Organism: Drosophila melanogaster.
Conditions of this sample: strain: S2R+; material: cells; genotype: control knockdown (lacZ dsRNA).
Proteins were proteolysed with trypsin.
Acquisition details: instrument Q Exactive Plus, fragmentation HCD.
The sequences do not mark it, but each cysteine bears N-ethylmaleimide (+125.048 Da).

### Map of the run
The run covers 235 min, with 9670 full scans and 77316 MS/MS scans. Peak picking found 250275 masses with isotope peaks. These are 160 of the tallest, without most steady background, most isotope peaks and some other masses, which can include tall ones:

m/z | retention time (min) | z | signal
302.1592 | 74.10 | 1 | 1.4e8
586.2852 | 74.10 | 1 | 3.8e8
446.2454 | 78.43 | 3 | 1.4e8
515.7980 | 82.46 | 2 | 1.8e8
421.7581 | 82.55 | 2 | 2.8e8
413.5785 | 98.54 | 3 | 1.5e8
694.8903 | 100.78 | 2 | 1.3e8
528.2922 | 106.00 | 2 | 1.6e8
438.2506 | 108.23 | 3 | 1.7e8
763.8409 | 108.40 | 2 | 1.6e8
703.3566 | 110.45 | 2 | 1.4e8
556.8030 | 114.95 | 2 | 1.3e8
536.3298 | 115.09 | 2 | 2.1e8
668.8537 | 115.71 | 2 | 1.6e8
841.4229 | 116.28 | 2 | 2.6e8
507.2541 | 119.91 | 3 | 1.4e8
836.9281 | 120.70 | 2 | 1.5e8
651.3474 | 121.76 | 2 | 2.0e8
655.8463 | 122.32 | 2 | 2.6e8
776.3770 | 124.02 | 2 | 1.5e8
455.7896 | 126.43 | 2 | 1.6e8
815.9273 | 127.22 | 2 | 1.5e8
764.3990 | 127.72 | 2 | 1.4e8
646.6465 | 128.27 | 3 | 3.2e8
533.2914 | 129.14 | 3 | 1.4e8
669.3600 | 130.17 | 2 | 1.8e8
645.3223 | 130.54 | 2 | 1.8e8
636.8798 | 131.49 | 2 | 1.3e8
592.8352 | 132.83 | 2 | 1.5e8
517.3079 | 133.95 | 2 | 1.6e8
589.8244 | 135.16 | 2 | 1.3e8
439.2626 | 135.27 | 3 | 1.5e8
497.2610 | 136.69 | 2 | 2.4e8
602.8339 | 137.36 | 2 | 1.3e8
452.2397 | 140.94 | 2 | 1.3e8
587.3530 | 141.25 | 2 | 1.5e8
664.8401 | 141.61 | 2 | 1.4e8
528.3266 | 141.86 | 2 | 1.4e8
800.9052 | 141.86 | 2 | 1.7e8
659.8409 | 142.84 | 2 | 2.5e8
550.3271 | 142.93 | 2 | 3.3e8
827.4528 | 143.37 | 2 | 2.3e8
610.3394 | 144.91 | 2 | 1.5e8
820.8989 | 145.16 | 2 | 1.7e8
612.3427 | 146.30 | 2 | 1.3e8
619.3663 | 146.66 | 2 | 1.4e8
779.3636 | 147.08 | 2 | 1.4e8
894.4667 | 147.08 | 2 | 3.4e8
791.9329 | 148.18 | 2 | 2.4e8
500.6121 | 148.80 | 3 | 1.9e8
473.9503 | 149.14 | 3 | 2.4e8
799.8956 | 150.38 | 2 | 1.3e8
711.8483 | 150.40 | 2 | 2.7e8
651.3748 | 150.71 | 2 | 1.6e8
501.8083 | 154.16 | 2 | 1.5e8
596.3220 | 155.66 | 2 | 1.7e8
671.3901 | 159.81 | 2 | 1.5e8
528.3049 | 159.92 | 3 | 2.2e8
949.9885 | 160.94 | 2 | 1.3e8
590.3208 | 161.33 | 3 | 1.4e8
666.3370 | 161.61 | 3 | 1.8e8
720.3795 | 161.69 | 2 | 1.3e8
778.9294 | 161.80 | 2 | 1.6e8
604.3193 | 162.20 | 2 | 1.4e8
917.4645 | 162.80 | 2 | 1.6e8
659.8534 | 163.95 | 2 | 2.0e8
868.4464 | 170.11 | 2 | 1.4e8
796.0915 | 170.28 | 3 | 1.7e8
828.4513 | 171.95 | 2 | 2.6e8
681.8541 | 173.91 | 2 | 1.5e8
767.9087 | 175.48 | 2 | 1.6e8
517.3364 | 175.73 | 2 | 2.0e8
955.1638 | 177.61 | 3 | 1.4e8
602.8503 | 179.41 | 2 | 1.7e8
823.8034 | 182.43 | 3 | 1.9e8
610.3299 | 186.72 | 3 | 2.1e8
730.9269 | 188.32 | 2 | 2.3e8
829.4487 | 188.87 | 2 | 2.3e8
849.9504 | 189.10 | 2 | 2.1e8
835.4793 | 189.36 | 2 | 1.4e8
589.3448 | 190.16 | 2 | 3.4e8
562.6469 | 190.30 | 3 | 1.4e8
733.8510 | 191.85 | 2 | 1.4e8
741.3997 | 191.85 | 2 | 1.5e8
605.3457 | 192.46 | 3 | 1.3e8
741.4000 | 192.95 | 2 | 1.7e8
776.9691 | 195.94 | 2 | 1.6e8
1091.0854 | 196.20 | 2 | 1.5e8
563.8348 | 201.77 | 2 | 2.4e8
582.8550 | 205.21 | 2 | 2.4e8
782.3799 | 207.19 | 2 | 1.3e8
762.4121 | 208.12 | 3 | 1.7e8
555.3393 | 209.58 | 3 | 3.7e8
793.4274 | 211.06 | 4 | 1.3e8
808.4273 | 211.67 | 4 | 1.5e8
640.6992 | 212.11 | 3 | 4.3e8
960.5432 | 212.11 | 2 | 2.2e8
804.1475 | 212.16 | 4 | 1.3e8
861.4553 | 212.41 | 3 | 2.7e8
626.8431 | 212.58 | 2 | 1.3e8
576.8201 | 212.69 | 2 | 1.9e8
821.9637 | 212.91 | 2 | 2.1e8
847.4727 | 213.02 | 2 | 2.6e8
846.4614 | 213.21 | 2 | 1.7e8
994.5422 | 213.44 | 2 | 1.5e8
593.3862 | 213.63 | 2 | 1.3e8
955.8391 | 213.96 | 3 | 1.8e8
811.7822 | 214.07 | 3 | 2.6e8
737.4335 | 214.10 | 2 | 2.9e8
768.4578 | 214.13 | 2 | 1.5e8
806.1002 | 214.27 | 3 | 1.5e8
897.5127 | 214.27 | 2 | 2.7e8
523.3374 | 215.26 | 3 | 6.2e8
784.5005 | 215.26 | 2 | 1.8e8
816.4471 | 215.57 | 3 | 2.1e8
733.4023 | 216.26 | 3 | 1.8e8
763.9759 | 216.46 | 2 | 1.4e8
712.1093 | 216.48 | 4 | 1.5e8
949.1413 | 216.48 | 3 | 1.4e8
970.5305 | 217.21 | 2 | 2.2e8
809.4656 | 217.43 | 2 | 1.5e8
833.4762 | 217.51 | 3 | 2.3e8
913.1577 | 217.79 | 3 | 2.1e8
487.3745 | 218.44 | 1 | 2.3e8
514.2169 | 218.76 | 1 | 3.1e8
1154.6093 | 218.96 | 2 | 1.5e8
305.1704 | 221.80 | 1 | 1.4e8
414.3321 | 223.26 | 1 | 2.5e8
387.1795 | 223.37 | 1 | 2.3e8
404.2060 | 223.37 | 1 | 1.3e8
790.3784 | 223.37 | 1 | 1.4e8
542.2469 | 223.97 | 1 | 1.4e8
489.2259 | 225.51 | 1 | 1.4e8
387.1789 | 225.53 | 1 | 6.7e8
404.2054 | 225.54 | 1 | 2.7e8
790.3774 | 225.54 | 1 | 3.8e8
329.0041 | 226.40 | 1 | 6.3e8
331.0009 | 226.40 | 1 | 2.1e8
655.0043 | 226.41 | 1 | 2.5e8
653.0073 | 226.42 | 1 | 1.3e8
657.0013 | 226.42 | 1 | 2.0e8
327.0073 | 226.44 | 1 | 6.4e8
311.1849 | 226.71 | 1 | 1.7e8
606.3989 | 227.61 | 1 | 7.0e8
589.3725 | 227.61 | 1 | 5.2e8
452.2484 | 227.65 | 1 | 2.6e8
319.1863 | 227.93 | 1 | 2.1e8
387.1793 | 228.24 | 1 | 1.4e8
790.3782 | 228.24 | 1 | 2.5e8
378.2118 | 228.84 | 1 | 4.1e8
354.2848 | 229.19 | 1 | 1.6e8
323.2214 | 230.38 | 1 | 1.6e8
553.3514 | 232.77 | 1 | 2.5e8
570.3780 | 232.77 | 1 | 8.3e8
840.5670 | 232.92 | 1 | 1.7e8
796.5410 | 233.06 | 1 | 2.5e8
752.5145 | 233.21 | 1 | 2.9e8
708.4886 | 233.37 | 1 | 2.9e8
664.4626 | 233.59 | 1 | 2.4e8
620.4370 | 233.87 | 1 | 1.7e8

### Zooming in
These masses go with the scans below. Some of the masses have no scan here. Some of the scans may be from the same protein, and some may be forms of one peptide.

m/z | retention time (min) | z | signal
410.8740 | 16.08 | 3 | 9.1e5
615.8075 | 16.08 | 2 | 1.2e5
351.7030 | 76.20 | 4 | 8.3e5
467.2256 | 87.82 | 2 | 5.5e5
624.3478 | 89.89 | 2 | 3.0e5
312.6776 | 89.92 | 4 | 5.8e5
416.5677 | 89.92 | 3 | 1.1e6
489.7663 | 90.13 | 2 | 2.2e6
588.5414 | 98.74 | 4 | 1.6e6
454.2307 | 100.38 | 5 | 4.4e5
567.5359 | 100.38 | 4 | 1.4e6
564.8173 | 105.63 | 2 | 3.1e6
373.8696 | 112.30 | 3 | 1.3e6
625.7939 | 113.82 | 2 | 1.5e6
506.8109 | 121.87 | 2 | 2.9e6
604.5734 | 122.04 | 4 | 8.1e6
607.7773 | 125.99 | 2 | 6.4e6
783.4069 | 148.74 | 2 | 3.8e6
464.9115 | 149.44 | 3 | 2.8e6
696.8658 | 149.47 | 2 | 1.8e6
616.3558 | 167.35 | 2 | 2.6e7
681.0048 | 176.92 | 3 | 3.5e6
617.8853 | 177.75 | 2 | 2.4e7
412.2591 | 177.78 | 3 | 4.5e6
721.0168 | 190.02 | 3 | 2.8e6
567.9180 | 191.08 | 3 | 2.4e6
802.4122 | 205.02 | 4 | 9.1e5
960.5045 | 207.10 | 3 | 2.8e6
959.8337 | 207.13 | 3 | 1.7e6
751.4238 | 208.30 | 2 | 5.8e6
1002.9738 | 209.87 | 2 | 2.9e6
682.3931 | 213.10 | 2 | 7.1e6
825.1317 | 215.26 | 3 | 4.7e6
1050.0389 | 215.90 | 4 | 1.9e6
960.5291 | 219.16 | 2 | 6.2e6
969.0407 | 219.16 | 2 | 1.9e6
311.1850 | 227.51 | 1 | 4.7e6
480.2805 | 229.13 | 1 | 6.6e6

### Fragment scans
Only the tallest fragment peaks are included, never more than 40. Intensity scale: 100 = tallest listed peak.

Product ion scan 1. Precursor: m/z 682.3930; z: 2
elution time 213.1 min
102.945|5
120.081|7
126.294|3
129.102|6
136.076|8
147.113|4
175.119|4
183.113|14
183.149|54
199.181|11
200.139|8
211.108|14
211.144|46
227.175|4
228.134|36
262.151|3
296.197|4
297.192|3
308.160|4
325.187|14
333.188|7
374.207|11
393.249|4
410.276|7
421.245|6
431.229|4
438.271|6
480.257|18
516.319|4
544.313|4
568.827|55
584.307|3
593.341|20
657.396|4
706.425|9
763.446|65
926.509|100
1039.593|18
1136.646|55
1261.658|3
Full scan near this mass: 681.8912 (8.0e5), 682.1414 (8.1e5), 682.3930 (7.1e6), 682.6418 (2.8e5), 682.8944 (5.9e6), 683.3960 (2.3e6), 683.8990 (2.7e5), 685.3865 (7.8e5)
Top hit: LNPLYGLLFASR [0.99]
From: tRNA (32-2'-O)-methyltransferase regulator THADA (THADA, Q9VWB9)
Annotated peaks: 175.119 y1 +R, 262.151 y2 +S, 333.188 y3 +A, 480.257 y4 +F, 593.341 y5 +L, 706.425 y6 +L, 763.446 y7 +G, 926.509 y8 +Y, 1039.593 y9 +L, 1136.646 y10 +P, 568.827 y10++, 228.134 b2 +LN, 325.187 b3 +P, 438.271 b4 +L, 211.108 b2-NH3, 308.160 b3-NH3, 421.245 b4-NH3, 584.307 b5-NH3, 200.139 a2, 297.192 a3, 410.276 a4, 183.149 int PL-CO, 199.181 int LL-CO, 211.144 int PL, 227.175 int LL, 374.207 int PLY, 431.229 int PLYG, 544.313 int PLYGL, 657.396 int PLYGLL, 120.081 immonium F, 136.076 immonium Y

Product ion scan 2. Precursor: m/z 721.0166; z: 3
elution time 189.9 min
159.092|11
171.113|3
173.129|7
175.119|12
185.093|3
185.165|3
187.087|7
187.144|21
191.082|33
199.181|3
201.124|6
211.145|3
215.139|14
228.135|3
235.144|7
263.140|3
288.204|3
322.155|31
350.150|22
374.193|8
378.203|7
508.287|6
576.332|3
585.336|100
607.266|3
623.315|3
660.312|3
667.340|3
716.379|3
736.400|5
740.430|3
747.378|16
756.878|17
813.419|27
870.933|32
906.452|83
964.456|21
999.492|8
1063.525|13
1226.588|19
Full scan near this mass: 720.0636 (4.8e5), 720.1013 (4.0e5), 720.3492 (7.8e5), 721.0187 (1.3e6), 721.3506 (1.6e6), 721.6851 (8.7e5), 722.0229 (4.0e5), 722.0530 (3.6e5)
Top hit: YWADICDPTLELSPTRR [0.90]
From: tRNA (32-2'-O)-methyltransferase regulator THADA (THADA, Q9VWB9)
Annotated peaks: 175.119 y1 +R, 585.336 y10++, 756.878 y12++ +CD, 813.419 y13++ +I, 870.933 y14++ +D, 906.452 y15++ +A, 999.492 y16++ +W, 350.150 b2 +YW, 576.332 y10-H2O++, 322.155 a2, 173.129 int LS-CO, 185.093 int SP, 201.124 int LS, 159.092 immonium W
Another precursor seems to contribute: TLYVCLDYGLR (2+), giving 215.139 b2, 288.204 y2, 378.203 b3, 508.287 y4, 623.315 y5, 736.400 y6, 964.456 y7, 1063.525 y8, 1226.588 y9

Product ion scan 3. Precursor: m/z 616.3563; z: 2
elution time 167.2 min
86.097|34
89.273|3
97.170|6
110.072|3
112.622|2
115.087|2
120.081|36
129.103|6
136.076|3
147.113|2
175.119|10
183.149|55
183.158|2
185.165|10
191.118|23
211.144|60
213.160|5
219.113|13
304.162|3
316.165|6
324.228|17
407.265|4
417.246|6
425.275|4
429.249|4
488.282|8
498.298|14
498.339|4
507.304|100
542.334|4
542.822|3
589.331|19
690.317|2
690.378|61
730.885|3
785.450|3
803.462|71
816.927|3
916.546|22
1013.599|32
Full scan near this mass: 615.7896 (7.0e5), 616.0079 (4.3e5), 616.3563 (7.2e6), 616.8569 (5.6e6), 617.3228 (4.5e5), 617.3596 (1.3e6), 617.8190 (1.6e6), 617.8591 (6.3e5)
Top hit: FAPLLTTALER [0.99]
From: tRNA (32-2'-O)-methyltransferase regulator THADA (THADA, Q9VWB9)
Annotated peaks: 175.119 y1 +R, 304.162 y2 +E, 417.246 y3 +L, 488.282 y4 +A, 589.331 y5 +T, 690.378 y6 +T, 803.462 y7 +L, 916.546 y8 +L, 1013.599 y9 +P, 507.304 y9++, 542.822 y10++ +A, 219.113 b2 +FA, 316.165 b3 +P, 429.249 b4 +L, 542.334 b5 +L, 785.450 y7-H2O, 498.298 y9-H2O++, 191.118 a2, 183.149 int PL-CO, 211.144 int PL, 324.228 int PLL, 425.275 int PLLT, 86.097 immonium L/I, 120.081 immonium F

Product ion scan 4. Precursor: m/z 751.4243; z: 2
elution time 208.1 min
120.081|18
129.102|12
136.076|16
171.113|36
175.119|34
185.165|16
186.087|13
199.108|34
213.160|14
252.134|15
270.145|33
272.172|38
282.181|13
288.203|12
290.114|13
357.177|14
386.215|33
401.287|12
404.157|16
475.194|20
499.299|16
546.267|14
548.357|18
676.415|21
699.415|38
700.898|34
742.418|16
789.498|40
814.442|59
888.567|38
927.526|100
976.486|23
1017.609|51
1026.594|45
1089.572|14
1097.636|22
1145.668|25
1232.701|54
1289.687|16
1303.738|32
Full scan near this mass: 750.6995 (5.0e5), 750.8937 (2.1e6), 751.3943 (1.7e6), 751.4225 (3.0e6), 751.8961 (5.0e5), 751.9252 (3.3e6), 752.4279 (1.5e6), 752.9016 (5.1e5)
Top hit: TPASQEVLQFLIR [0.99]
From: tRNA (32-2'-O)-methyltransferase regulator THADA (THADA, Q9VWB9)
Annotated peaks: 175.119 y1 +R, 288.203 y2 +I, 401.287 y3 +L, 548.357 y4 +F, 676.415 y5 +Q, 789.498 y6 +L, 888.567 y7 +V, 1017.609 y8 +E, 1145.668 y9 +Q, 1232.701 y10 +S, 1303.738 y11 +A, 700.898 y12++ +P, 199.108 b2 +TP, 270.145 b3 +A, 357.177 b4 +S, 252.134 b3-H2O, 171.113 a2, 742.418 parent-H2O++, 185.165 int VL-CO, 213.160 int VL, 120.081 immonium F

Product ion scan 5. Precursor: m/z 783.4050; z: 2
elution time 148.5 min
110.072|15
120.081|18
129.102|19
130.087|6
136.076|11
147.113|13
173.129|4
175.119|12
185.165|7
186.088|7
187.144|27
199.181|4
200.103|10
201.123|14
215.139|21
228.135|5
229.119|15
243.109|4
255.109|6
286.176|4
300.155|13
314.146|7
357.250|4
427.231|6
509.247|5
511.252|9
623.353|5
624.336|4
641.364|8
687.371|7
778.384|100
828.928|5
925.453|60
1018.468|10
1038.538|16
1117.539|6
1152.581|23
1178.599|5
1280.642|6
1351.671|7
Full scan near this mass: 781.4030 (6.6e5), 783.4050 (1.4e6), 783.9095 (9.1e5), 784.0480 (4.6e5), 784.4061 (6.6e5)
Top hit: TLAQNLFPTANYGR [0.99]
From: tRNA (32-2'-O)-methyltransferase regulator THADA (THADA, Q9VWB9)
Annotated peaks: 175.119 y1 +R, 509.247 y4 +NYG, 778.384 y7 +PTA, 925.453 y8 +F, 1038.538 y9 +L, 1152.581 y10 +N, 1280.642 y11 +Q, 1351.671 y12 +A, 215.139 b2 +TL, 286.176 b3 +A, 641.364 b6 +QNL, 511.252 b5-NH3, 623.353 b6-H2O, 624.336 b6-NH3, 187.144 a2, 186.088 int AN, 200.103 int AQ, 228.135 int NL, 243.109 int QN, 314.146 int AQN, 427.231 int LAQN, 120.081 immonium F, 136.076 immonium Y

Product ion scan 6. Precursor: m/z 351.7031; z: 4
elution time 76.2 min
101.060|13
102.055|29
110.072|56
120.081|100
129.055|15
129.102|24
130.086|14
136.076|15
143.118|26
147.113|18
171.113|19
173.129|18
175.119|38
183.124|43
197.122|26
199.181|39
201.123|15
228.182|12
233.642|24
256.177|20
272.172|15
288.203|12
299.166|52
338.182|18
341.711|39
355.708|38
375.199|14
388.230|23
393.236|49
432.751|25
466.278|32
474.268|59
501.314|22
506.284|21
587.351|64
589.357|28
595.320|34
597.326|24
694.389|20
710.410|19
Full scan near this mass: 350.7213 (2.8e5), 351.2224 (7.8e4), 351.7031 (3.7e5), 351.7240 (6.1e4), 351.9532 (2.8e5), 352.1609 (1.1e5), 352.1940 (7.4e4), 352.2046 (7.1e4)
Top hit: RVHFGLVEYRK [0.99]
From: tRNA (32-2'-O)-methyltransferase regulator THADA (THADA, Q9VWB9)
Annotated peaks: 147.113 y1 +K, 466.278 y3 +YR, 233.642 y3++, 595.320 y4 +E, 694.389 y5 +V, 432.751 y7++ +GL, 506.284 y8++ +F, 256.177 b2 +RV, 393.236 b3 +H, 197.122 b3++, 597.326 b5 +FG, 299.166 b5++, 710.410 b6 +L, 355.708 b6++, 129.102 y1-H2O, 130.086 y1-NH3, 120.081 b2-NH3++, 228.182 a2, 143.118 int GL-CO, 171.113 int GL, 102.055 immonium E, 110.072 immonium H, 136.076 immonium Y

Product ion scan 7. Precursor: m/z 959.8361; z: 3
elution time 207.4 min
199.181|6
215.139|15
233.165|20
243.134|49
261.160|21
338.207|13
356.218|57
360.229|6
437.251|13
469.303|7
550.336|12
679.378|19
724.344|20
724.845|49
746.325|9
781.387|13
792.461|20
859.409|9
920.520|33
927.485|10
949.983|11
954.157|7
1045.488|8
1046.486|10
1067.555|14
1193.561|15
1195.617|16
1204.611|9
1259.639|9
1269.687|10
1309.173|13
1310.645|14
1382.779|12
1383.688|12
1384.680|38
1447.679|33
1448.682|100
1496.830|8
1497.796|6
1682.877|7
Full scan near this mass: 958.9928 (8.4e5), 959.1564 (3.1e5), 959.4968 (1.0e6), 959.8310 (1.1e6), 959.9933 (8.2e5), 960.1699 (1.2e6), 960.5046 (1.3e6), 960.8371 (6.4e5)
Top hit: FLVETPRPSELLNADQM[Oxidation]GAIELYVR [0.99]
From: tRNA (32-2'-O)-methyltransferase regulator THADA (THADA, Q9VWB9)
Annotated peaks: 437.251 y3 +YVR, 550.336 y4 +L, 679.378 y5 +E, 792.461 y6 +I, 920.520 y8 +GA, 1067.555 y9 +M[Oxidation], 1195.617 y10 +Q, 1310.645 y11 +D, 1259.639 y22++, 1309.173 y23++ +V, 261.160 b2 +FL, 360.229 b3 +V, 1269.687 b11, 1382.779 b12 +L, 1682.877 b15 +NAD, 233.165 a2, 954.157 parent-NH3+++
Another precursor seems to contribute: ELLLPSAFWIAEM[Oxidation]HSR (2+), giving 243.134 b2, 356.218 b3, 469.303 b4, 746.325 y6, 859.409 y7, 1045.488 y8, 1447.679 y12

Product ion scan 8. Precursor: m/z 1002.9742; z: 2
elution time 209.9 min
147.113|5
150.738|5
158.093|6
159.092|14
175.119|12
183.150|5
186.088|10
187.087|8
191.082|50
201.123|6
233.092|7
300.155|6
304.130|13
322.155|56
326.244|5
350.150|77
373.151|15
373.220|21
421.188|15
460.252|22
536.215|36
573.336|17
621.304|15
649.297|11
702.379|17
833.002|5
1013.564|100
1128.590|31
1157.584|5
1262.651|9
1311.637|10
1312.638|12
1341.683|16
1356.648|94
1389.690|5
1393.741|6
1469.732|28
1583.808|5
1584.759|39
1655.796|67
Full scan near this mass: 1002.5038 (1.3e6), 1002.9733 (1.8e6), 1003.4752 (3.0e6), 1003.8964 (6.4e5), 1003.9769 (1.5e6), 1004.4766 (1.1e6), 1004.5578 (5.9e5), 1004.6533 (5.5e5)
Top hit: YWADICDPTLELSPTR [0.99]
From: tRNA (32-2'-O)-methyltransferase regulator THADA (THADA, Q9VWB9)
Annotated peaks: 175.119 y1 +R, 373.220 y3 +PT, 460.252 y4 +S, 573.336 y5 +L, 702.379 y6 +E, 1013.564 y9 +PTL, 1128.590 y10 +D, 1356.648 y11 +C, 1469.732 y12 +I, 1584.759 y13 +D, 1655.796 y14 +A, 350.150 b2 +YW, 421.188 b3 +A, 536.215 b4 +D, 649.297 b5 +I, 158.093 y1-NH3, 322.155 a2, 621.304 a5, 201.123 int LS, 300.155 int ADI, 373.151 int WAD, 159.092 immonium W

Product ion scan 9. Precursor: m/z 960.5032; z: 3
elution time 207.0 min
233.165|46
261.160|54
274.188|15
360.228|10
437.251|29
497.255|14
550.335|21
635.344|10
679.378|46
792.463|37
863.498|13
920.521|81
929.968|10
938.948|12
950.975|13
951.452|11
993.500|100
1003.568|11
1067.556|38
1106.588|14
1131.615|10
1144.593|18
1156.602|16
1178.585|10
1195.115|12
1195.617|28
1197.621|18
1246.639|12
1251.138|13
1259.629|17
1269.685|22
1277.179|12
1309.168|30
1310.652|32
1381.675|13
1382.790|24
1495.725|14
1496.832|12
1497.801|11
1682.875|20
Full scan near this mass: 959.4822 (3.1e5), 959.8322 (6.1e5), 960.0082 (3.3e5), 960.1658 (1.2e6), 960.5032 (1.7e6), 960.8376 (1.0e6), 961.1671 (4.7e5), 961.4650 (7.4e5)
Top hit: FLVETPRPSELLNADQM[Oxidation]GAIELYVR isolated at M+2 [0.99]
From: tRNA (32-2'-O)-methyltransferase regulator THADA (THADA, Q9VWB9)
Annotated peaks: 274.188 y2 +VR, 437.251 y3 +Y, 550.335 y4 +L, 679.378 y5 +E, 792.463 y6 +I, 863.498 y7 +A, 920.521 y8 +G, 1067.556 y9 +M[Oxidation], 1195.617 y10 +Q, 1310.652 y11 +D, 1381.675 y12 +A, 1495.725 y13 +N, 1144.593 y20++, 1195.115 y21++ +T, 1259.629 y22++ +E, 1309.168 y23++ +V, 261.160 b2 +FL, 360.228 b3 +V, 1156.602 b10, 1269.685 b11 +L, 635.344 b11++, 1682.875 b15, 1131.615 y10-CH4SO, 1178.585 y10-NH3, 1246.639 y11-CH4SO, 233.165 a2

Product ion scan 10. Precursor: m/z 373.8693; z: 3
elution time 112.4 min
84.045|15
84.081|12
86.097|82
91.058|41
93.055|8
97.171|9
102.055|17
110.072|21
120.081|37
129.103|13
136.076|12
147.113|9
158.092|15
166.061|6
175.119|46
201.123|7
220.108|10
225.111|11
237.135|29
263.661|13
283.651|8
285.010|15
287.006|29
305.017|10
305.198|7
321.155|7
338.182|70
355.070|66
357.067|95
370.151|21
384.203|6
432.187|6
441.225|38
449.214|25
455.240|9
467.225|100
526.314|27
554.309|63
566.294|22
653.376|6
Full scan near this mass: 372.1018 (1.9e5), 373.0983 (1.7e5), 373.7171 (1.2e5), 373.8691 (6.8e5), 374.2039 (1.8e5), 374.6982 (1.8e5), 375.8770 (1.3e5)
Top hit: VHFGLVEYR [0.99]
From: tRNA (32-2'-O)-methyltransferase regulator THADA (THADA, Q9VWB9)
Annotated peaks: 175.119 y1 +R, 338.182 y2 +Y, 467.225 y3 +E, 566.294 y4 +V, 283.651 y4++, 237.135 b2 +VH, 384.203 b3 +F, 441.225 b4 +G, 554.309 b5 +L, 653.376 b6 +V, 158.092 y1-NH3, 321.155 y2-NH3, 449.214 y3-H2O, 225.111 y3-H2O++, 526.314 a5, 455.240 int HFGL, 84.045 immonium E-H2O, 86.097 immonium L/I, 102.055 immonium E, 110.072 immonium H, 120.081 immonium F, 136.076 immonium Y

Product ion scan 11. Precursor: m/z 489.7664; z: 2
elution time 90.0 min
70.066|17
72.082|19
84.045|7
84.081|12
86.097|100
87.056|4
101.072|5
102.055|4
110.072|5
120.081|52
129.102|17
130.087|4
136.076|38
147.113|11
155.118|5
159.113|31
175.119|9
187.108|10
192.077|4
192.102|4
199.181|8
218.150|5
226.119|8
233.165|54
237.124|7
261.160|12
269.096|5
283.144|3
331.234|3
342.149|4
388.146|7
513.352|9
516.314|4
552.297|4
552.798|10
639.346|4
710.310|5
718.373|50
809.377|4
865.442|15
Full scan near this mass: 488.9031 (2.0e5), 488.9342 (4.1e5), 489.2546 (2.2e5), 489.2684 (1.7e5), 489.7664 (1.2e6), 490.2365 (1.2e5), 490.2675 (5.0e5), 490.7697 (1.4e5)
Top hit: LFSDNALAK [0.99]
From: tRNA (32-2'-O)-methyltransferase regulator THADA (THADA, Q9VWB9)
Annotated peaks: 147.113 y1 +K, 218.150 y2 +A, 331.234 y3 +L, 516.314 y5 +NA, 718.373 y7 +SD, 865.442 y8 +F, 261.160 b2 +LF, 129.102 y1-H2O, 130.087 y1-NH3, 233.165 a2, 388.146 int SDNA, 84.081 immonium K-NH3, 86.097 immonium L/I, 87.056 immonium N, 120.081 immonium F

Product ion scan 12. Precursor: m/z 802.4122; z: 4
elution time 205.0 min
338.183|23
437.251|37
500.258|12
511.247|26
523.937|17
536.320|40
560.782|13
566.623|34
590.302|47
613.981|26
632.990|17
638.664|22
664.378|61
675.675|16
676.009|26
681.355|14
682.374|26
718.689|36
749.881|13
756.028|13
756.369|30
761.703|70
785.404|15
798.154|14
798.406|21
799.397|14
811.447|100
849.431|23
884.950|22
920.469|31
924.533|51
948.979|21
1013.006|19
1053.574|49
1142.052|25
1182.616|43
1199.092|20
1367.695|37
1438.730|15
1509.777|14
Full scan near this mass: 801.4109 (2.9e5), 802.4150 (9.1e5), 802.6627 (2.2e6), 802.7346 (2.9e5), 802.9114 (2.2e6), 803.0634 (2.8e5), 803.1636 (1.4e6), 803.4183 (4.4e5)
Top hit: HM[Oxidation]SSALLHQVLQHAQAAGQEELFQVVYR [0.99]
From: tRNA (32-2'-O)-methyltransferase regulator THADA (THADA, Q9VWB9)
Annotated peaks: 338.183 y2 +YR, 437.251 y3 +V, 536.320 y4 +V, 664.378 y5 +Q, 811.447 y6 +F, 924.533 y7 +L, 1053.574 y8 +E, 1182.616 y9 +E, 1367.695 y11 +GQ, 1438.730 y12 +A, 1509.777 y13 +A, 756.369 b7, 511.247 b9++ +HQ, 560.782 b10++ +V, 681.355 b12++ +LQ, 749.881 b13++ +H, 500.258 b13+++, 785.404 b14++ +A, 523.937 b14+++, 849.431 b15++ +Q, 566.623 b15+++, 884.950 b16++ +A, 590.302 b16+++, 920.469 b17++ +A, 613.981 b17+++, 948.979 b18++ +G, 632.990 b18+++, 1013.006 b19++ +Q, 675.675 b19+++, 718.689 b20+++ +E, 1142.052 b21++ +E, 761.703 b21+++, 799.397 b22+++ +L, 798.154 parent-NH3++++, 676.009 b19+++ M+1, 798.406 parent-NH3++++ M+1

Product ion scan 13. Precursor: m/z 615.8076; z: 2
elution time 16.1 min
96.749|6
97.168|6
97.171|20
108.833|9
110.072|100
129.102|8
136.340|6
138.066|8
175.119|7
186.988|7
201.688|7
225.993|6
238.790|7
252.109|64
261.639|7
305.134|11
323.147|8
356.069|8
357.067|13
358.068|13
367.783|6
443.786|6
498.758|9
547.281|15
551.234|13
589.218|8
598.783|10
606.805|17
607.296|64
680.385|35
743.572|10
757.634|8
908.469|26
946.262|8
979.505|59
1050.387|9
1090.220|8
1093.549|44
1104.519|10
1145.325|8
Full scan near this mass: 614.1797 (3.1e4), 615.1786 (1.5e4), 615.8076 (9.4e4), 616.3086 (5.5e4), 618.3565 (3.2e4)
Top hit: HNANNPSAHLR [0.99]
From: tRNA (32-2'-O)-methyltransferase regulator THADA (THADA, Q9VWB9)
Annotated peaks: 175.119 y1 +R, 680.385 y6, 908.469 y8 +NN, 979.505 y9 +A, 1093.549 y10 +N, 547.281 y10++, 252.109 b2 +HN, 323.147 b3 +A, 551.234 b5 +NN, 305.134 b3-H2O, 606.805 parent-H2O++, 607.296 parent-NH3++, 110.072 immonium H

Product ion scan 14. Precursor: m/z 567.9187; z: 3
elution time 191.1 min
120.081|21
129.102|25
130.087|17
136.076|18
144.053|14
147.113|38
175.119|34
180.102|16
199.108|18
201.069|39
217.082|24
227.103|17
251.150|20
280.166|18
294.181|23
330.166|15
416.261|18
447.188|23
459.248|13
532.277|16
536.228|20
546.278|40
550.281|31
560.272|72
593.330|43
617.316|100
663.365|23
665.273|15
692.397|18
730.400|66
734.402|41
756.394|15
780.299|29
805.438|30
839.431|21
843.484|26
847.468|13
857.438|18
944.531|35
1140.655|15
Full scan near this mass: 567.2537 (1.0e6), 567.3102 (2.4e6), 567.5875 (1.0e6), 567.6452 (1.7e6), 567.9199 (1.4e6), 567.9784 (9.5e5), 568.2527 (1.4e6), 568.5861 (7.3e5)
Top hit: HLGCEDCVDALFK isolated at M+2 [0.90]
From: tRNA (32-2'-O)-methyltransferase regulator THADA (THADA, Q9VWB9)
Annotated peaks: 147.113 y1 +K, 294.181 y2 +F, 593.330 y5 +DAL, 692.397 y6 +V, 251.150 b2 +HL, 536.228 b4 +GC, 665.273 b5 +E, 780.299 b6 +D, 129.102 y1-H2O, 130.087 y1-NH3, 120.081 immonium F

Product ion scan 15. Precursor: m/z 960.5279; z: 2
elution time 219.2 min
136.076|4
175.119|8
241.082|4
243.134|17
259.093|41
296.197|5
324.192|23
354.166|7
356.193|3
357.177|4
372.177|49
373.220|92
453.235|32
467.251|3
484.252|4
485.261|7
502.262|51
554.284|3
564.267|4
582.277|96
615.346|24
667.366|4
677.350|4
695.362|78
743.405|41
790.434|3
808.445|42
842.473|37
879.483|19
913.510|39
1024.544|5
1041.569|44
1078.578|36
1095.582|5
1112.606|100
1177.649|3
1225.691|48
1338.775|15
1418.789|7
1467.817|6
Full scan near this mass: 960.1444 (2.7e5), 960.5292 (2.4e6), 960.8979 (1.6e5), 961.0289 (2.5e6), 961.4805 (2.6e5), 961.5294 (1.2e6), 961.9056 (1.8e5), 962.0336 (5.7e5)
Top hit: [Gln->pyro-Glu]-QVIEELIAQAVQLEPTR [0.99]
From: tRNA (32-2'-O)-methyltransferase regulator THADA (THADA, Q9VWB9)
Annotated peaks: 175.119 y1 +R, 373.220 y3 +PT, 502.262 y4 +E, 615.346 y5 +L, 743.405 y6 +Q, 842.473 y7 +V, 913.510 y8 +A, 1041.569 y9 +Q, 1112.606 y10 +A, 1225.691 y11 +I, 1338.775 y12 +L, 1467.817 y13 +E, 324.192 b3 +[Gln->pyro-Glu]-QVI, 453.235 b4 +E, 582.277 b5 +E, 695.362 b6 +L, 808.445 b7 +I, 879.483 b8 +A, 1078.578 b10 +QA, 1177.649 b11 +V, 1418.789 b13 +QL, 356.193 y3-NH3, 484.252 y4-H2O, 1024.544 y9-NH3, 1095.582 y10-NH3, 564.267 b5-H2O, 677.350 b6-H2O, 790.434 b7-H2O, 296.197 a3, 554.284 a5, 667.366 a6, 241.082 int EE-H2O, 243.134 int IE, 259.093 int EE, 354.166 int IEE-H2O, 372.177 int IEE, 485.261 int IEEL

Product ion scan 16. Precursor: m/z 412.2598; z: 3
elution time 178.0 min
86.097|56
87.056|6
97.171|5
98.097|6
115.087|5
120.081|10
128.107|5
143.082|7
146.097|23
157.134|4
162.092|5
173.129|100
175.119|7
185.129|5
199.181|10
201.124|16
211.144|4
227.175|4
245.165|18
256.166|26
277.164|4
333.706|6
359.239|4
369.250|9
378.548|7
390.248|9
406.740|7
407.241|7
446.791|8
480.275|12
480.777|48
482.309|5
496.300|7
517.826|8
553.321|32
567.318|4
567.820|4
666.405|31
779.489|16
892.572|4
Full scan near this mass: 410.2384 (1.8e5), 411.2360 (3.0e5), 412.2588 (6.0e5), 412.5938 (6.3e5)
Top hit: SIAALLIGHLAR [0.99]
From: tRNA (32-2'-O)-methyltransferase regulator THADA (THADA, Q9VWB9)
Annotated peaks: 175.119 y1 +R, 359.239 y3 +LA, 496.300 y4 +H, 553.321 y5 +G, 277.164 y5++, 666.405 y6 +I, 333.706 y6++, 779.489 y7 +L, 390.248 y7++, 892.572 y8 +L, 446.791 y8++, 482.309 y9++ +A, 517.826 y10++ +A, 201.124 b2 +SI, 173.129 a2, 115.087 int AA-CO, 143.082 int AA, 157.134 int IA-CO, 185.129 int IA, 199.181 int LL-CO, 227.175 int LL, 256.166 int IAA, 369.250 int IAAL, 86.097 immonium L/I

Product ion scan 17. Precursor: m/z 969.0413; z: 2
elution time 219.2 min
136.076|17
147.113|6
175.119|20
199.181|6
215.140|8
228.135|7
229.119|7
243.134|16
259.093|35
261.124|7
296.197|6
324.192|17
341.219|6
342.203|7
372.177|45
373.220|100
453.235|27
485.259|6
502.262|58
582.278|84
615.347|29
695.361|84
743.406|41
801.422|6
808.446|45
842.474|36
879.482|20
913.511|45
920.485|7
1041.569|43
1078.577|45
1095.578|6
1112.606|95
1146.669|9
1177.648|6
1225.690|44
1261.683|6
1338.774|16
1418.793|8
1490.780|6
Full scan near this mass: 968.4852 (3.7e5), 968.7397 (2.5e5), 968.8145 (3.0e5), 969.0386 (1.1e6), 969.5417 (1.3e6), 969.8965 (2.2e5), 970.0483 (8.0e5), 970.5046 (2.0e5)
Against scan 15, the neutral mass is about 17.03 Da heavier. Recurring here: scan 15's y5, y6, y7, y8, y9, y10, y11 and y12. Shifted by that mass: scan 15's b3 to 341.219.
Top hit: QVIEELIAQAVQLEPTR [0.99]
From: tRNA (32-2'-O)-methyltransferase regulator THADA (THADA, Q9VWB9)
Annotated peaks: 175.119 y1 +R, 373.220 y3 +PT, 502.262 y4 +E, 615.347 y5 +L, 743.406 y6 +Q, 842.474 y7 +V, 913.511 y8 +A, 1041.569 y9 +Q, 1112.606 y10 +A, 1225.690 y11 +I, 1338.774 y12 +L, 228.135 b2 +QV, 341.219 b3 +I, 1095.578 y10-NH3, 324.192 b3-NH3, 453.235 b4-NH3, 582.278 b5-NH3, 695.361 b6-NH3, 808.446 b7-NH3, 879.482 b8-NH3, 1078.577 b10-NH3, 1177.648 b11-NH3, 1418.793 b13-NH3, 215.140 int IE-CO, 243.134 int IE, 259.093 int EE, 342.203 int VIE, 372.177 int IEE, 485.259 int IEEL

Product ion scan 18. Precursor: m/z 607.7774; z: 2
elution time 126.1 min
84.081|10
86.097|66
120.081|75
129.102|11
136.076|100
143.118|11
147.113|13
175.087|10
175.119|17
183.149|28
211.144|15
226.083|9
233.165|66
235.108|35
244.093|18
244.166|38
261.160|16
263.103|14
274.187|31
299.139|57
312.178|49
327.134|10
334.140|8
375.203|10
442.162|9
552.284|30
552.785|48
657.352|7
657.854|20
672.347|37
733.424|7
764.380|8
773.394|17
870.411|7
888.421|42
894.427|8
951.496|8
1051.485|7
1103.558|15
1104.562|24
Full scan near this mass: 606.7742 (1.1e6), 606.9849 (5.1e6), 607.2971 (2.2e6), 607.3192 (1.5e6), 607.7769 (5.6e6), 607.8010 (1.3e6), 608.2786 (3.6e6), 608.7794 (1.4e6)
Top hit: YYDTPWDVR [0.99]
From: tRNA (32-2'-O)-methyltransferase regulator THADA (THADA, Q9VWB9)
Annotated peaks: 175.119 y1 +R, 274.187 y2 +V, 672.347 y5 +PWD, 773.394 y6 +T, 888.421 y7 +D, 1051.485 y8 +Y, 327.134 b2 +YY, 442.162 b3 +D, 870.411 y7-H2O, 299.139 a2, 136.076 immonium Y

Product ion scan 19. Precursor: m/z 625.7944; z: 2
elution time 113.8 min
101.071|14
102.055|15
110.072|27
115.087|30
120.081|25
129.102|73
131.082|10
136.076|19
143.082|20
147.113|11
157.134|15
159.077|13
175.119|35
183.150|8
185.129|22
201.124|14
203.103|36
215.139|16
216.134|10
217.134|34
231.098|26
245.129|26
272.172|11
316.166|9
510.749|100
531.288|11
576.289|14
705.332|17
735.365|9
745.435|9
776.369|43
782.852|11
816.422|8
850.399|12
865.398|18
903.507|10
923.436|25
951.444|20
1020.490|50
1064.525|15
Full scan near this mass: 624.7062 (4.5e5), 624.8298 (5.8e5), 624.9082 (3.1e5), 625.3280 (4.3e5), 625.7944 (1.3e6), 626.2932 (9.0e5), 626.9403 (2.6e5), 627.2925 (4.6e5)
Top hit: TEPFAEWQSR [0.99]
From: tRNA (32-2'-O)-methyltransferase regulator THADA (THADA, Q9VWB9)
Annotated peaks: 175.119 y1 +R, 576.289 y4 +WQS, 705.332 y5 +E, 776.369 y6 +A, 923.436 y7 +F, 1020.490 y8 +P, 510.749 y8++, 231.098 b2 +TE, 203.103 a2, 217.134 int PF-CO, 245.129 int PF, 316.166 int PFA, 101.071 immonium Q, 102.055 immonium E, 120.081 immonium F

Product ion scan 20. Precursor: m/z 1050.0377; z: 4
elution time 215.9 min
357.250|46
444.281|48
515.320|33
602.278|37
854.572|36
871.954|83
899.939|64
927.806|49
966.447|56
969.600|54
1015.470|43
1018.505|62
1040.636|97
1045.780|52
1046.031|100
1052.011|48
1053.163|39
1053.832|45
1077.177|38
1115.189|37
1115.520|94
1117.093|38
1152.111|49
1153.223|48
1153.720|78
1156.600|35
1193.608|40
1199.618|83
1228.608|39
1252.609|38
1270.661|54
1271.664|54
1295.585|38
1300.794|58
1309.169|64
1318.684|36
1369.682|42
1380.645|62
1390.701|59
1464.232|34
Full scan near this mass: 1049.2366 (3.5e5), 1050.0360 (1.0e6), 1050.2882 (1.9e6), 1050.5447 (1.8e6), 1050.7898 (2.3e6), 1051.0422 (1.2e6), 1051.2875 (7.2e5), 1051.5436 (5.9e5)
Top hit: SSAEQVQVVKDVFYGEQAQDHEDVAHFLADLLLASPLK [0.90]
From: tRNA (32-2'-O)-methyltransferase regulator THADA (THADA, Q9VWB9)
Annotated peaks: 357.250 y3 +PLK, 444.281 y4 +S, 515.320 y5 +A, 854.572 y8 +LLL, 969.600 y9 +D, 1040.636 y10 +A, 1153.720 y11 +L, 1300.794 y12 +F, 1152.111 y21++, 1309.169 y24++ +GEQ, 1390.701 y25++ +Y, 1464.232 y26++ +F, 1156.600 y31+++, 602.278 b6, 1270.661 b12, 1295.585 b23++, 1380.645 b25++ +VA, 966.447 b26+++ +H, 1015.470 b27+++ +F, 1053.163 b28+++ +L, 1115.189 b30+++ +AD, 1045.780 parent-NH3++++, 1046.031 parent-NH3++++ M+1, 1115.520 b30+++ M+1, 1271.664 b12 M+1

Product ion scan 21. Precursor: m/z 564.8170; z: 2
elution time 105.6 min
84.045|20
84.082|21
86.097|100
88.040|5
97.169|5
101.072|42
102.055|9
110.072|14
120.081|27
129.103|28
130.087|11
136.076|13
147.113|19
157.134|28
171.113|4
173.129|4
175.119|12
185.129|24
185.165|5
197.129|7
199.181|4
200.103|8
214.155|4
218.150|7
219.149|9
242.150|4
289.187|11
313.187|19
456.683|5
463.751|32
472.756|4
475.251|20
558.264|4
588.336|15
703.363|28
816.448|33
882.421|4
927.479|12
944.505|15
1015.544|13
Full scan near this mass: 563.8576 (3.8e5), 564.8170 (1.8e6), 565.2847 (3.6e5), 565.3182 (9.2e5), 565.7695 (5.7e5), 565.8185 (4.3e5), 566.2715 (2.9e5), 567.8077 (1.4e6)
Top hit: LAQLDLGEAAK [0.99]
From: tRNA (32-2'-O)-methyltransferase regulator THADA (THADA, Q9VWB9)
Annotated peaks: 147.113 y1 +K, 218.150 y2 +A, 289.187 y3 +A, 475.251 y5 +GE, 588.336 y6 +L, 703.363 y7 +D, 816.448 y8 +L, 944.505 y9 +Q, 472.756 y9++, 1015.544 y10 +A, 185.129 b2 +LA, 313.187 b3 +Q, 129.103 y1-H2O, 130.087 y1-NH3, 927.479 y9-NH3, 463.751 y9-H2O++, 157.134 a2, 171.113 int LG, 200.103 int AQ, 214.155 int QL-CO, 242.150 int QL, 84.045 immonium E-H2O, 84.082 immonium K-NH3, 86.097 immonium L/I, 88.040 immonium D, 101.072 immonium Q, 102.055 immonium E

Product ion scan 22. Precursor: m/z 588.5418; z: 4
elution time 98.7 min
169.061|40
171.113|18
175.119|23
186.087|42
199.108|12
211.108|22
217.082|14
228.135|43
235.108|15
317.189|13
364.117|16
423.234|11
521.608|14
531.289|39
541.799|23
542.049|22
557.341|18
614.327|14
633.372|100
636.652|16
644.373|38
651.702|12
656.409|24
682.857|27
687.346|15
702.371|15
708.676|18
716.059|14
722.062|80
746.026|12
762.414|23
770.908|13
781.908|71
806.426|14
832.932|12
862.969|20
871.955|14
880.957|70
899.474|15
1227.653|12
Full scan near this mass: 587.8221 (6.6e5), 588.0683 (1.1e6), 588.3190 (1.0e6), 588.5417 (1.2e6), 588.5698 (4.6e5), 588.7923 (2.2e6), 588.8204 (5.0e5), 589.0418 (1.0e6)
Top hit: VQSEM[Oxidation]PTPTHGGTIHEPLTFR [0.99]
From: tRNA (32-2'-O)-methyltransferase regulator THADA (THADA, Q9VWB9)
Annotated peaks: 175.119 y1 +R, 423.234 y3 +TF, 633.372 y5 +PL, 317.189 y5++, 762.414 y6 +E, 899.474 y7 +H, 1227.653 y11, 614.327 y11++, 682.857 y12++ +H, 781.908 y14++ +PT, 521.608 y14+++, 880.957 y16++ +PT, 636.652 y17+++ +M[Oxidation], 708.676 y19+++ +SE, 228.135 b2 +VQ, 871.955 y16-H2O++, 211.108 b2-NH3, 171.113 int PT-CO, 199.108 int PT, 217.082 int SE, 364.117 int SEM[Oxidation]

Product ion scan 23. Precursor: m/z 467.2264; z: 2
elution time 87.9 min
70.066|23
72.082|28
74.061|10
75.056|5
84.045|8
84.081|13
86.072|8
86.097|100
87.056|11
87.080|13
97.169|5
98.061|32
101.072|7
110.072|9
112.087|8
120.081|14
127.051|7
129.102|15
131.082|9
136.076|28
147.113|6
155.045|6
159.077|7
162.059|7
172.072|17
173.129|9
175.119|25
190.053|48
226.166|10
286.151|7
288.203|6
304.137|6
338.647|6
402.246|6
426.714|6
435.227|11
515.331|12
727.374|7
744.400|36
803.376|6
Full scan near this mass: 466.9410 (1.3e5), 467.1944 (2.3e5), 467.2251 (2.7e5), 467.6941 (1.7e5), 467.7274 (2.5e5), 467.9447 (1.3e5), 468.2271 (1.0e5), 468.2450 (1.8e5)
Top hit: [Acetyl]-M[Oxidation]NDLNLR [0.99]
From: tRNA (32-2'-O)-methyltransferase regulator THADA (THADA, Q9VWB9)
Annotated peaks: 175.119 y1 +R, 288.203 y2 +L, 402.246 y3 +N, 515.331 y4 +L, 744.400 y6 +ND, 190.053 b1 +[Acetyl]-M[Oxidation], 727.374 y6-NH3, 162.059 a1, 435.227 parent-CH4SO++, 86.097 immonium L/I, 87.056 immonium N, 112.087 immonium R-NH3

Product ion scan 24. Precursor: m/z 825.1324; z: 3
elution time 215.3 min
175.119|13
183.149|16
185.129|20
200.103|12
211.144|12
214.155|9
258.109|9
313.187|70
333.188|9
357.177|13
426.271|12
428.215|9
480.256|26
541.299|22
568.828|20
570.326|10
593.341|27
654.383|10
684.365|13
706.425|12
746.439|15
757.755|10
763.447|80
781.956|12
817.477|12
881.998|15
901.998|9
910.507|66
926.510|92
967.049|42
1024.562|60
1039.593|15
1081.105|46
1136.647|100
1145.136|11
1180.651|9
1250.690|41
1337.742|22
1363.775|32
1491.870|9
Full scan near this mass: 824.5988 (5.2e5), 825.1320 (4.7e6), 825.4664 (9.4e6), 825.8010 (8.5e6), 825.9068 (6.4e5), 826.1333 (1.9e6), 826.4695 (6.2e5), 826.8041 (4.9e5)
Relative to scan 1, the neutral mass is about 1109.60 Da heavier. Recurring here: that scan's y4, y5, y6, y7, y8, y9, y10 and y10++. Shifted by that mass: scan 1's b2 to 1337.742 (b13 here).
Top hit: LAQLDLGEAAKLNPLYGLLFASR [0.99]
From: tRNA (32-2'-O)-methyltransferase regulator THADA (THADA, Q9VWB9)
Annotated peaks: 175.119 y1 +R, 333.188 y3 +AS, 480.256 y4 +F, 593.341 y5 +L, 706.425 y6 +L, 763.447 y7 +G, 926.510 y8 +Y, 1039.593 y9 +L, 1136.647 y10 +P, 568.828 y10++, 1250.690 y11 +N, 1363.775 y12 +L, 1491.870 y13 +K, 746.439 y13++, 781.956 y14++ +A, 817.477 y15++ +A, 881.998 y16++ +E, 910.507 y17++ +G, 967.049 y18++ +L, 1024.562 y19++ +D, 1081.105 y20++ +L, 1145.136 y21++ +Q, 1180.651 y22++ +A, 185.129 b2 +LA, 313.187 b3 +Q, 426.271 b4 +L, 541.299 b5 +D, 654.383 b6 +L, 1337.742 b13, 901.998 y17-NH3++, 183.149 int PL-CO, 200.103 int AQ, 211.144 int PL, 258.109 int GEA, 357.177 int QLD, 428.215 int AQLD

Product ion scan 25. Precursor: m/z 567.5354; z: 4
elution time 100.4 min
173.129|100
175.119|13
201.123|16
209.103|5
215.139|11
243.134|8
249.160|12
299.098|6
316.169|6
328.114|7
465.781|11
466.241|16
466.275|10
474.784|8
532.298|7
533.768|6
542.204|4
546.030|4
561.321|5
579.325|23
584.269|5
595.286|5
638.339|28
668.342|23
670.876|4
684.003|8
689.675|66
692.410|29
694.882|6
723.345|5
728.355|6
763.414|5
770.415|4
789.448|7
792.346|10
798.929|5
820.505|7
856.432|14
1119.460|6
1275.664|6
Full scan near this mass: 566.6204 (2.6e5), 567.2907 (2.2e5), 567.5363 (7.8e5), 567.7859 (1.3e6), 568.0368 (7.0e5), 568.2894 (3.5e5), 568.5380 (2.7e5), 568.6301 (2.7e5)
Top hit: SLGEM[Oxidation]HAHLPDDQKLLYQR [0.99]
From: tRNA (32-2'-O)-methyltransferase regulator THADA (THADA, Q9VWB9)
Annotated peaks: 175.119 y1 +R, 466.241 y3 +YQ, 579.325 y4 +L, 692.410 y5 +L, 820.505 y6 +K, 474.784 y7++ +Q, 532.298 y8++ +D, 1275.664 y10 +PD, 638.339 y10++, 694.882 y11++ +L, 763.414 y12++ +H, 798.929 y13++ +A, 689.675 y17+++, 201.123 b2 +SL, 466.275 y7-NH3++, 173.129 a2, 209.103 int HA, 328.114 int PDD, 584.269 int PDDQK

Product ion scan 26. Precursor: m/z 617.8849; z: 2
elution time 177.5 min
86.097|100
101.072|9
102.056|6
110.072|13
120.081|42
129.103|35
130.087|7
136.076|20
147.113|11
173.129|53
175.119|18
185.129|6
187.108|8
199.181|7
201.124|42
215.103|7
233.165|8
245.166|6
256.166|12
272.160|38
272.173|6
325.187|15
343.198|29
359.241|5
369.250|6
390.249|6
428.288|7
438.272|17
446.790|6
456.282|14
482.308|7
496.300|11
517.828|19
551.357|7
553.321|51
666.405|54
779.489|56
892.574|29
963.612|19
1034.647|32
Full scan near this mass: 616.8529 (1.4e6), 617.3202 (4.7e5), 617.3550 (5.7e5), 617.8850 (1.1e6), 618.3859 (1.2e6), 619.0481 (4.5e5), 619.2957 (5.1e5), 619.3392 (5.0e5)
The same neutral mass as scan 16, in a different charge state and at about the same time. The peaks in common include that scan's y5, y6, y7, y7++, y8, y8++, y9++ and y10++.
Top hit: SIAALLIGHLAR [0.99]
From: tRNA (32-2'-O)-methyltransferase regulator THADA (THADA, Q9VWB9)
Annotated peaks: 175.119 y1 +R, 359.241 y3 +LA, 496.300 y4 +H, 553.321 y5 +G, 666.405 y6 +I, 779.489 y7 +L, 390.249 y7++, 892.574 y8 +L, 446.790 y8++, 963.612 y9 +A, 482.308 y9++, 1034.647 y10 +A, 517.828 y10++, 201.124 b2 +SI, 272.160 b3 +A, 343.198 b4 +A, 456.282 b5 +L, 325.187 b4-H2O, 438.272 b5-H2O, 551.357 b6-H2O, 173.129 a2, 428.288 a5, 185.129 int IA, 256.166 int IAA, 369.250 int IAAL, 86.097 immonium L/I, 110.072 immonium H

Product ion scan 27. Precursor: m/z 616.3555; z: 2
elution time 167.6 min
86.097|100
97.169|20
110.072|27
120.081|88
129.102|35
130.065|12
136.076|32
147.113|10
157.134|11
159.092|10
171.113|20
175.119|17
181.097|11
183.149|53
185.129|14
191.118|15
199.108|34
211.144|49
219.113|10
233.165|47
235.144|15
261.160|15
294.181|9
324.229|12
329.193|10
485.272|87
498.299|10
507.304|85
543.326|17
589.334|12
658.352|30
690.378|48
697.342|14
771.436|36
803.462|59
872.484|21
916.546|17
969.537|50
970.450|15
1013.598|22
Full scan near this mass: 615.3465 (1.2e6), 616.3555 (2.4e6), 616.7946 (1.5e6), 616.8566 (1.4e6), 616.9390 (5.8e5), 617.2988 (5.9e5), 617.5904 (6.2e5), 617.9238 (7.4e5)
The same precursor as scan 3 and at about the same time. Recurring here: scan 3's b2, y1, y5, y6, y7, y8, y9 and y9++.
Top hit: FAPLLTTALER [0.99]
From: tRNA (32-2'-O)-methyltransferase regulator THADA (THADA, Q9VWB9)
Annotated peaks: 175.119 y1 +R, 589.334 y5, 690.378 y6 +T, 803.462 y7 +L, 916.546 y8 +L, 1013.598 y9 +P, 507.304 y9++, 219.113 b2 +FA, 498.299 y9-H2O++, 191.118 a2, 157.134 int AL-CO, 183.149 int PL-CO, 185.129 int AL, 211.144 int PL, 324.229 int PLL, 86.097 immonium L/I, 120.081 immonium F

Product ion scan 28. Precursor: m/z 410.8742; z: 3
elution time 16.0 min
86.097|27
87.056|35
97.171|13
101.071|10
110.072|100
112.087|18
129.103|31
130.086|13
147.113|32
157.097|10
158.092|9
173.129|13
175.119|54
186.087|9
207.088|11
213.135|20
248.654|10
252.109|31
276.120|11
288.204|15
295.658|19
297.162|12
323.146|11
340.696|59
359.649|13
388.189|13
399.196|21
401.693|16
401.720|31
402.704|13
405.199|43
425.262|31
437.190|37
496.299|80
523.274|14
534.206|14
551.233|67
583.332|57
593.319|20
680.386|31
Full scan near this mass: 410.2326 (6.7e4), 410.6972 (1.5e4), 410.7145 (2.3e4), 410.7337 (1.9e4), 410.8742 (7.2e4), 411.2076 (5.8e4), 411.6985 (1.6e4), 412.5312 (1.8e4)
Same neutral mass as scan 13, in a different charge state and at about the same time. The peaks in common include scan 13's b2, b3, b5, y1 and y6.
Top hit: HNANNPSAHLR [0.99]
From: tRNA (32-2'-O)-methyltransferase regulator THADA (THADA, Q9VWB9)
Annotated peaks: 175.119 y1 +R, 288.204 y2 +L, 425.262 y3 +H, 213.135 y3++, 496.299 y4 +A, 248.654 y4++, 583.332 y5 +S, 680.386 y6 +P, 340.696 y6++, 252.109 b2 +HN, 323.146 b3 +A, 437.190 b4 +N, 551.233 b5 +N, 276.120 b5++, 158.092 y1-NH3, 534.206 b5-NH3, 359.649 b7-NH3++, 405.199 parent-NH3+++, 186.087 int NA, 86.097 immonium L/I, 87.056 immonium N, 110.072 immonium H, 112.087 immonium R-NH3

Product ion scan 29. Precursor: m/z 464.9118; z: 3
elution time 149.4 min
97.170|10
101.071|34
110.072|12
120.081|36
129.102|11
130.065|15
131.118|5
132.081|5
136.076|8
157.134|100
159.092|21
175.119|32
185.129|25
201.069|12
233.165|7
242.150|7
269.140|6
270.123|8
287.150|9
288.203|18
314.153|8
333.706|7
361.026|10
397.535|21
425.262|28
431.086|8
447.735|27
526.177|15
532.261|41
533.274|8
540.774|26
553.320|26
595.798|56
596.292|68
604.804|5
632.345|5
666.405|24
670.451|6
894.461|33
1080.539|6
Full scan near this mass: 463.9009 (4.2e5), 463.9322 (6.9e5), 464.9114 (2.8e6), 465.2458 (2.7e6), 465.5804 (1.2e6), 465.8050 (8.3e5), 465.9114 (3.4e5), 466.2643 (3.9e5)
Top hit: ALQWCLQHLR [0.99]
From: tRNA (32-2'-O)-methyltransferase regulator THADA (THADA, Q9VWB9)
Annotated peaks: 175.119 y1 +R, 288.203 y2 +L, 425.262 y3 +H, 553.320 y4 +Q, 666.405 y5 +L, 333.706 y5++, 894.461 y6 +C, 447.735 y6++, 1080.539 y7 +W, 540.774 y7++, 604.804 y8++ +Q, 185.129 b2 +AL, 532.261 y7-NH3++, 596.292 y8-NH3++, 157.134 a2, 242.150 int LQ, 101.071 immonium Q, 110.072 immonium H, 159.092 immonium W

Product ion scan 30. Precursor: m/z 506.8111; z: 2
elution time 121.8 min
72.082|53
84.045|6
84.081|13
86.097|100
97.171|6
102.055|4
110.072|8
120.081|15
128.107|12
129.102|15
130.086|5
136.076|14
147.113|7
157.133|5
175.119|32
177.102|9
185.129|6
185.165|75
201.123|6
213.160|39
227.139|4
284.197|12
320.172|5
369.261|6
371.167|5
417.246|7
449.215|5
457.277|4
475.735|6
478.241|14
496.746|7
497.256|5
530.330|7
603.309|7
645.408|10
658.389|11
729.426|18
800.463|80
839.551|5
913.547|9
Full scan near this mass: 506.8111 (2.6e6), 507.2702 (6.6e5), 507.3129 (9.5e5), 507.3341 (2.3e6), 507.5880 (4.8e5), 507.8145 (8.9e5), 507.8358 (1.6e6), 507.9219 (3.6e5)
Top hit: VLAAQLLER [0.99]
From: tRNA (32-2'-O)-methyltransferase regulator THADA (THADA, Q9VWB9)
Annotated peaks: 175.119 y1 +R, 417.246 y3 +LE, 530.330 y4 +L, 658.389 y5 +Q, 729.426 y6 +A, 800.463 y7 +A, 913.547 y8 +L, 457.277 y8++, 213.160 b2 +VL, 284.197 b3 +A, 185.165 a2, 157.133 int LA-CO, 185.129 int LA, 72.082 immonium V, 84.045 immonium E-H2O, 86.097 immonium L/I, 102.055 immonium E

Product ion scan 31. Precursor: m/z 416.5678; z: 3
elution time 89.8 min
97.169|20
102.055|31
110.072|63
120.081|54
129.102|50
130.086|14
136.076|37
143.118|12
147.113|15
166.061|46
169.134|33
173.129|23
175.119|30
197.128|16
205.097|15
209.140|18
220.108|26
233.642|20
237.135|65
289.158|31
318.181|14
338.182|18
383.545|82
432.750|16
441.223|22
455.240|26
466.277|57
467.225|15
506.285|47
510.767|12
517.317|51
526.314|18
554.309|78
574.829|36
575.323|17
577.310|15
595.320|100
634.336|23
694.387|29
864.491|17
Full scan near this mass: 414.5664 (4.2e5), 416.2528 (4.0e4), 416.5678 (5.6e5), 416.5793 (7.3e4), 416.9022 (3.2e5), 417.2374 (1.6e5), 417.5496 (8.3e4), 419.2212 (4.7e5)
Relative to scan 10, the neutral mass is about 128.10 Da heavier. The peaks in common include scan 10's b2, b4 and b5. Shifted by that mass: that scan's y2 to 466.277 (y3 here), y3 to 595.320 (y4 here), y4 to 694.387 (y5 here).
Top hit: VHFGLVEYRK [0.99]
From: tRNA (32-2'-O)-methyltransferase regulator THADA (THADA, Q9VWB9)
Annotated peaks: 147.113 y1 +K, 466.277 y3 +YR, 233.642 y3++, 595.320 y4 +E, 694.387 y5 +V, 864.491 y7 +GL, 432.750 y7++, 506.285 y8++ +F, 383.545 y9+++ +H, 237.135 b2 +VH, 441.223 b4 +FG, 554.309 b5 +L, 129.102 y1-H2O, 130.086 y1-NH3, 577.310 y4-H2O, 289.158 y4-H2O++, 209.140 a2, 526.314 a5, 205.097 int FG, 318.181 int FGL, 455.240 int HFGL, 102.055 immonium E, 110.072 immonium H, 120.081 immonium F, 136.076 immonium Y

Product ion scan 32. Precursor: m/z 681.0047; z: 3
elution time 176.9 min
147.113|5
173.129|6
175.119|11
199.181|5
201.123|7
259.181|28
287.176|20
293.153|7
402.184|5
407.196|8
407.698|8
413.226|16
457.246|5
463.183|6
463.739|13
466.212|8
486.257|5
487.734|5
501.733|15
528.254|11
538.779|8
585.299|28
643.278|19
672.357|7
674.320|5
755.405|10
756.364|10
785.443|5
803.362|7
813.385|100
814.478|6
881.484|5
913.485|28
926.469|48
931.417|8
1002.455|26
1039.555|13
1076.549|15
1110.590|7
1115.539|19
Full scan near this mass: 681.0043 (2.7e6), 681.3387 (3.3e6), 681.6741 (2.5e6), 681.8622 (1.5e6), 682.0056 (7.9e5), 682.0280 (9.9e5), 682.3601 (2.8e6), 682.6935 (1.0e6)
Top hit: GMKEEVEQALIGLDDHTR [0.99]
From: tRNA (32-2'-O)-methyltransferase regulator THADA (THADA, Q9VWB9)
Annotated peaks: 175.119 y1 +R, 413.226 y3 +HT, 528.254 y4 +D, 643.278 y5 +D, 756.364 y6 +L, 813.385 y7 +G, 407.196 y7++, 926.469 y8 +I, 463.739 y8++, 1039.555 y9 +L, 1110.590 y10 +A, 674.320 b6, 803.362 b7 +E, 402.184 b7++, 931.417 b8 +Q, 466.212 b8++, 1002.455 b9 +A, 501.733 b9++, 1115.539 b10 +L, 486.257 int KEEV, 407.698 y7++ M+1

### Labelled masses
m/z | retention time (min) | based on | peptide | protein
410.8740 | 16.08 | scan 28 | HNANNPSAHLR | THADA
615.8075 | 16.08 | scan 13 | HNANNPSAHLR | THADA
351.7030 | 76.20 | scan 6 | RVHFGLVEYRK | THADA
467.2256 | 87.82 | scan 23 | [Acetyl]-M[Oxidation]NDLNLR | THADA
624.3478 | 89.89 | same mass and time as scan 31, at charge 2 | VHFGLVEYRK | THADA
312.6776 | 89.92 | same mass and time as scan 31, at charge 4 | VHFGLVEYRK | THADA
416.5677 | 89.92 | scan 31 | VHFGLVEYRK | THADA
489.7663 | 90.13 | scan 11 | LFSDNALAK | THADA
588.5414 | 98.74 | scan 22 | VQSEM[Oxidation]PTPTHGGTIHEPLTFR | THADA
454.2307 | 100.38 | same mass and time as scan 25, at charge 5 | SLGEM[Oxidation]HAHLPDDQKLLYQR | THADA
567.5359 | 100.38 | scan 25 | SLGEM[Oxidation]HAHLPDDQKLLYQR | THADA
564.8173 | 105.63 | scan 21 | LAQLDLGEAAK | THADA
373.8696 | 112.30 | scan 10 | VHFGLVEYR | THADA
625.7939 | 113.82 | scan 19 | TEPFAEWQSR | THADA
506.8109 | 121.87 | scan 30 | VLAAQLLER | THADA
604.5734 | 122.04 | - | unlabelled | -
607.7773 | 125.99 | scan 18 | YYDTPWDVR | THADA
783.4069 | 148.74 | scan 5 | TLAQNLFPTANYGR | THADA
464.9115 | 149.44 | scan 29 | ALQWCLQHLR | THADA
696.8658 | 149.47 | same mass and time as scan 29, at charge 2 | ALQWCLQHLR | THADA
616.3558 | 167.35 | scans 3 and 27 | FAPLLTTALER | THADA
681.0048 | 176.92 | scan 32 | GMKEEVEQALIGLDDHTR | THADA
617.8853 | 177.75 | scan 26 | SIAALLIGHLAR | THADA
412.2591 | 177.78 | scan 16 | SIAALLIGHLAR | THADA
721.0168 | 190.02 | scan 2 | YWADICDPTLELSPTRR | THADA
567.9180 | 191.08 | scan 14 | HLGCEDCVDALFK isolated at M+2 | THADA
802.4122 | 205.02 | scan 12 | HM[Oxidation]SSALLHQVLQHAQAAGQEELFQVVYR | THADA
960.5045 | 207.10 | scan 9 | FLVETPRPSELLNADQM[Oxidation]GAIELYVR isolated at M+2 | THADA
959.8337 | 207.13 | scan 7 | FLVETPRPSELLNADQM[Oxidation]GAIELYVR | THADA
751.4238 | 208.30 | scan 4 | TPASQEVLQFLIR | THADA
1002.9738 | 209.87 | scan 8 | YWADICDPTLELSPTR | THADA
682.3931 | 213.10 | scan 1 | LNPLYGLLFASR | THADA
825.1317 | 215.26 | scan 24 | LAQLDLGEAAKLNPLYGLLFASR | THADA
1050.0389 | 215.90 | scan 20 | SSAEQVQVVKDVFYGEQAQDHEDVAHFLADLLLASPLK | THADA
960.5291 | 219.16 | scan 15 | [Gln->pyro-Glu]-QVIEELIAQAVQLEPTR | THADA
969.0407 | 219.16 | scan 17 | QVIEELIAQAVQLEPTR | THADA
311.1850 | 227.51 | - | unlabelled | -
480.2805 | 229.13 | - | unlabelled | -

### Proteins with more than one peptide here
- Scans 1, 2, 3, 4, 5, 6, 7, 8, 9, 10, 11, 12, 13, 14, 15, 16, 17, 18, 19, 20, 21, 22, 23, 24, 25, 26, 27, 28, 29, 30, 31 and 32: 27 peptides of tRNA (32-2'-O)-methyltransferase regulator THADA (THADA, Q9VWB9). These scans cover residues 1-7, 50-87, 97-105, 174-201, 248-268, 345-363, 385-412, 455-467, 476-485, 502-518, 554-571, 577-612, 625-635, 638-650, 654-667, 714-722, 762-792 and 797-819 of its 1746 residues.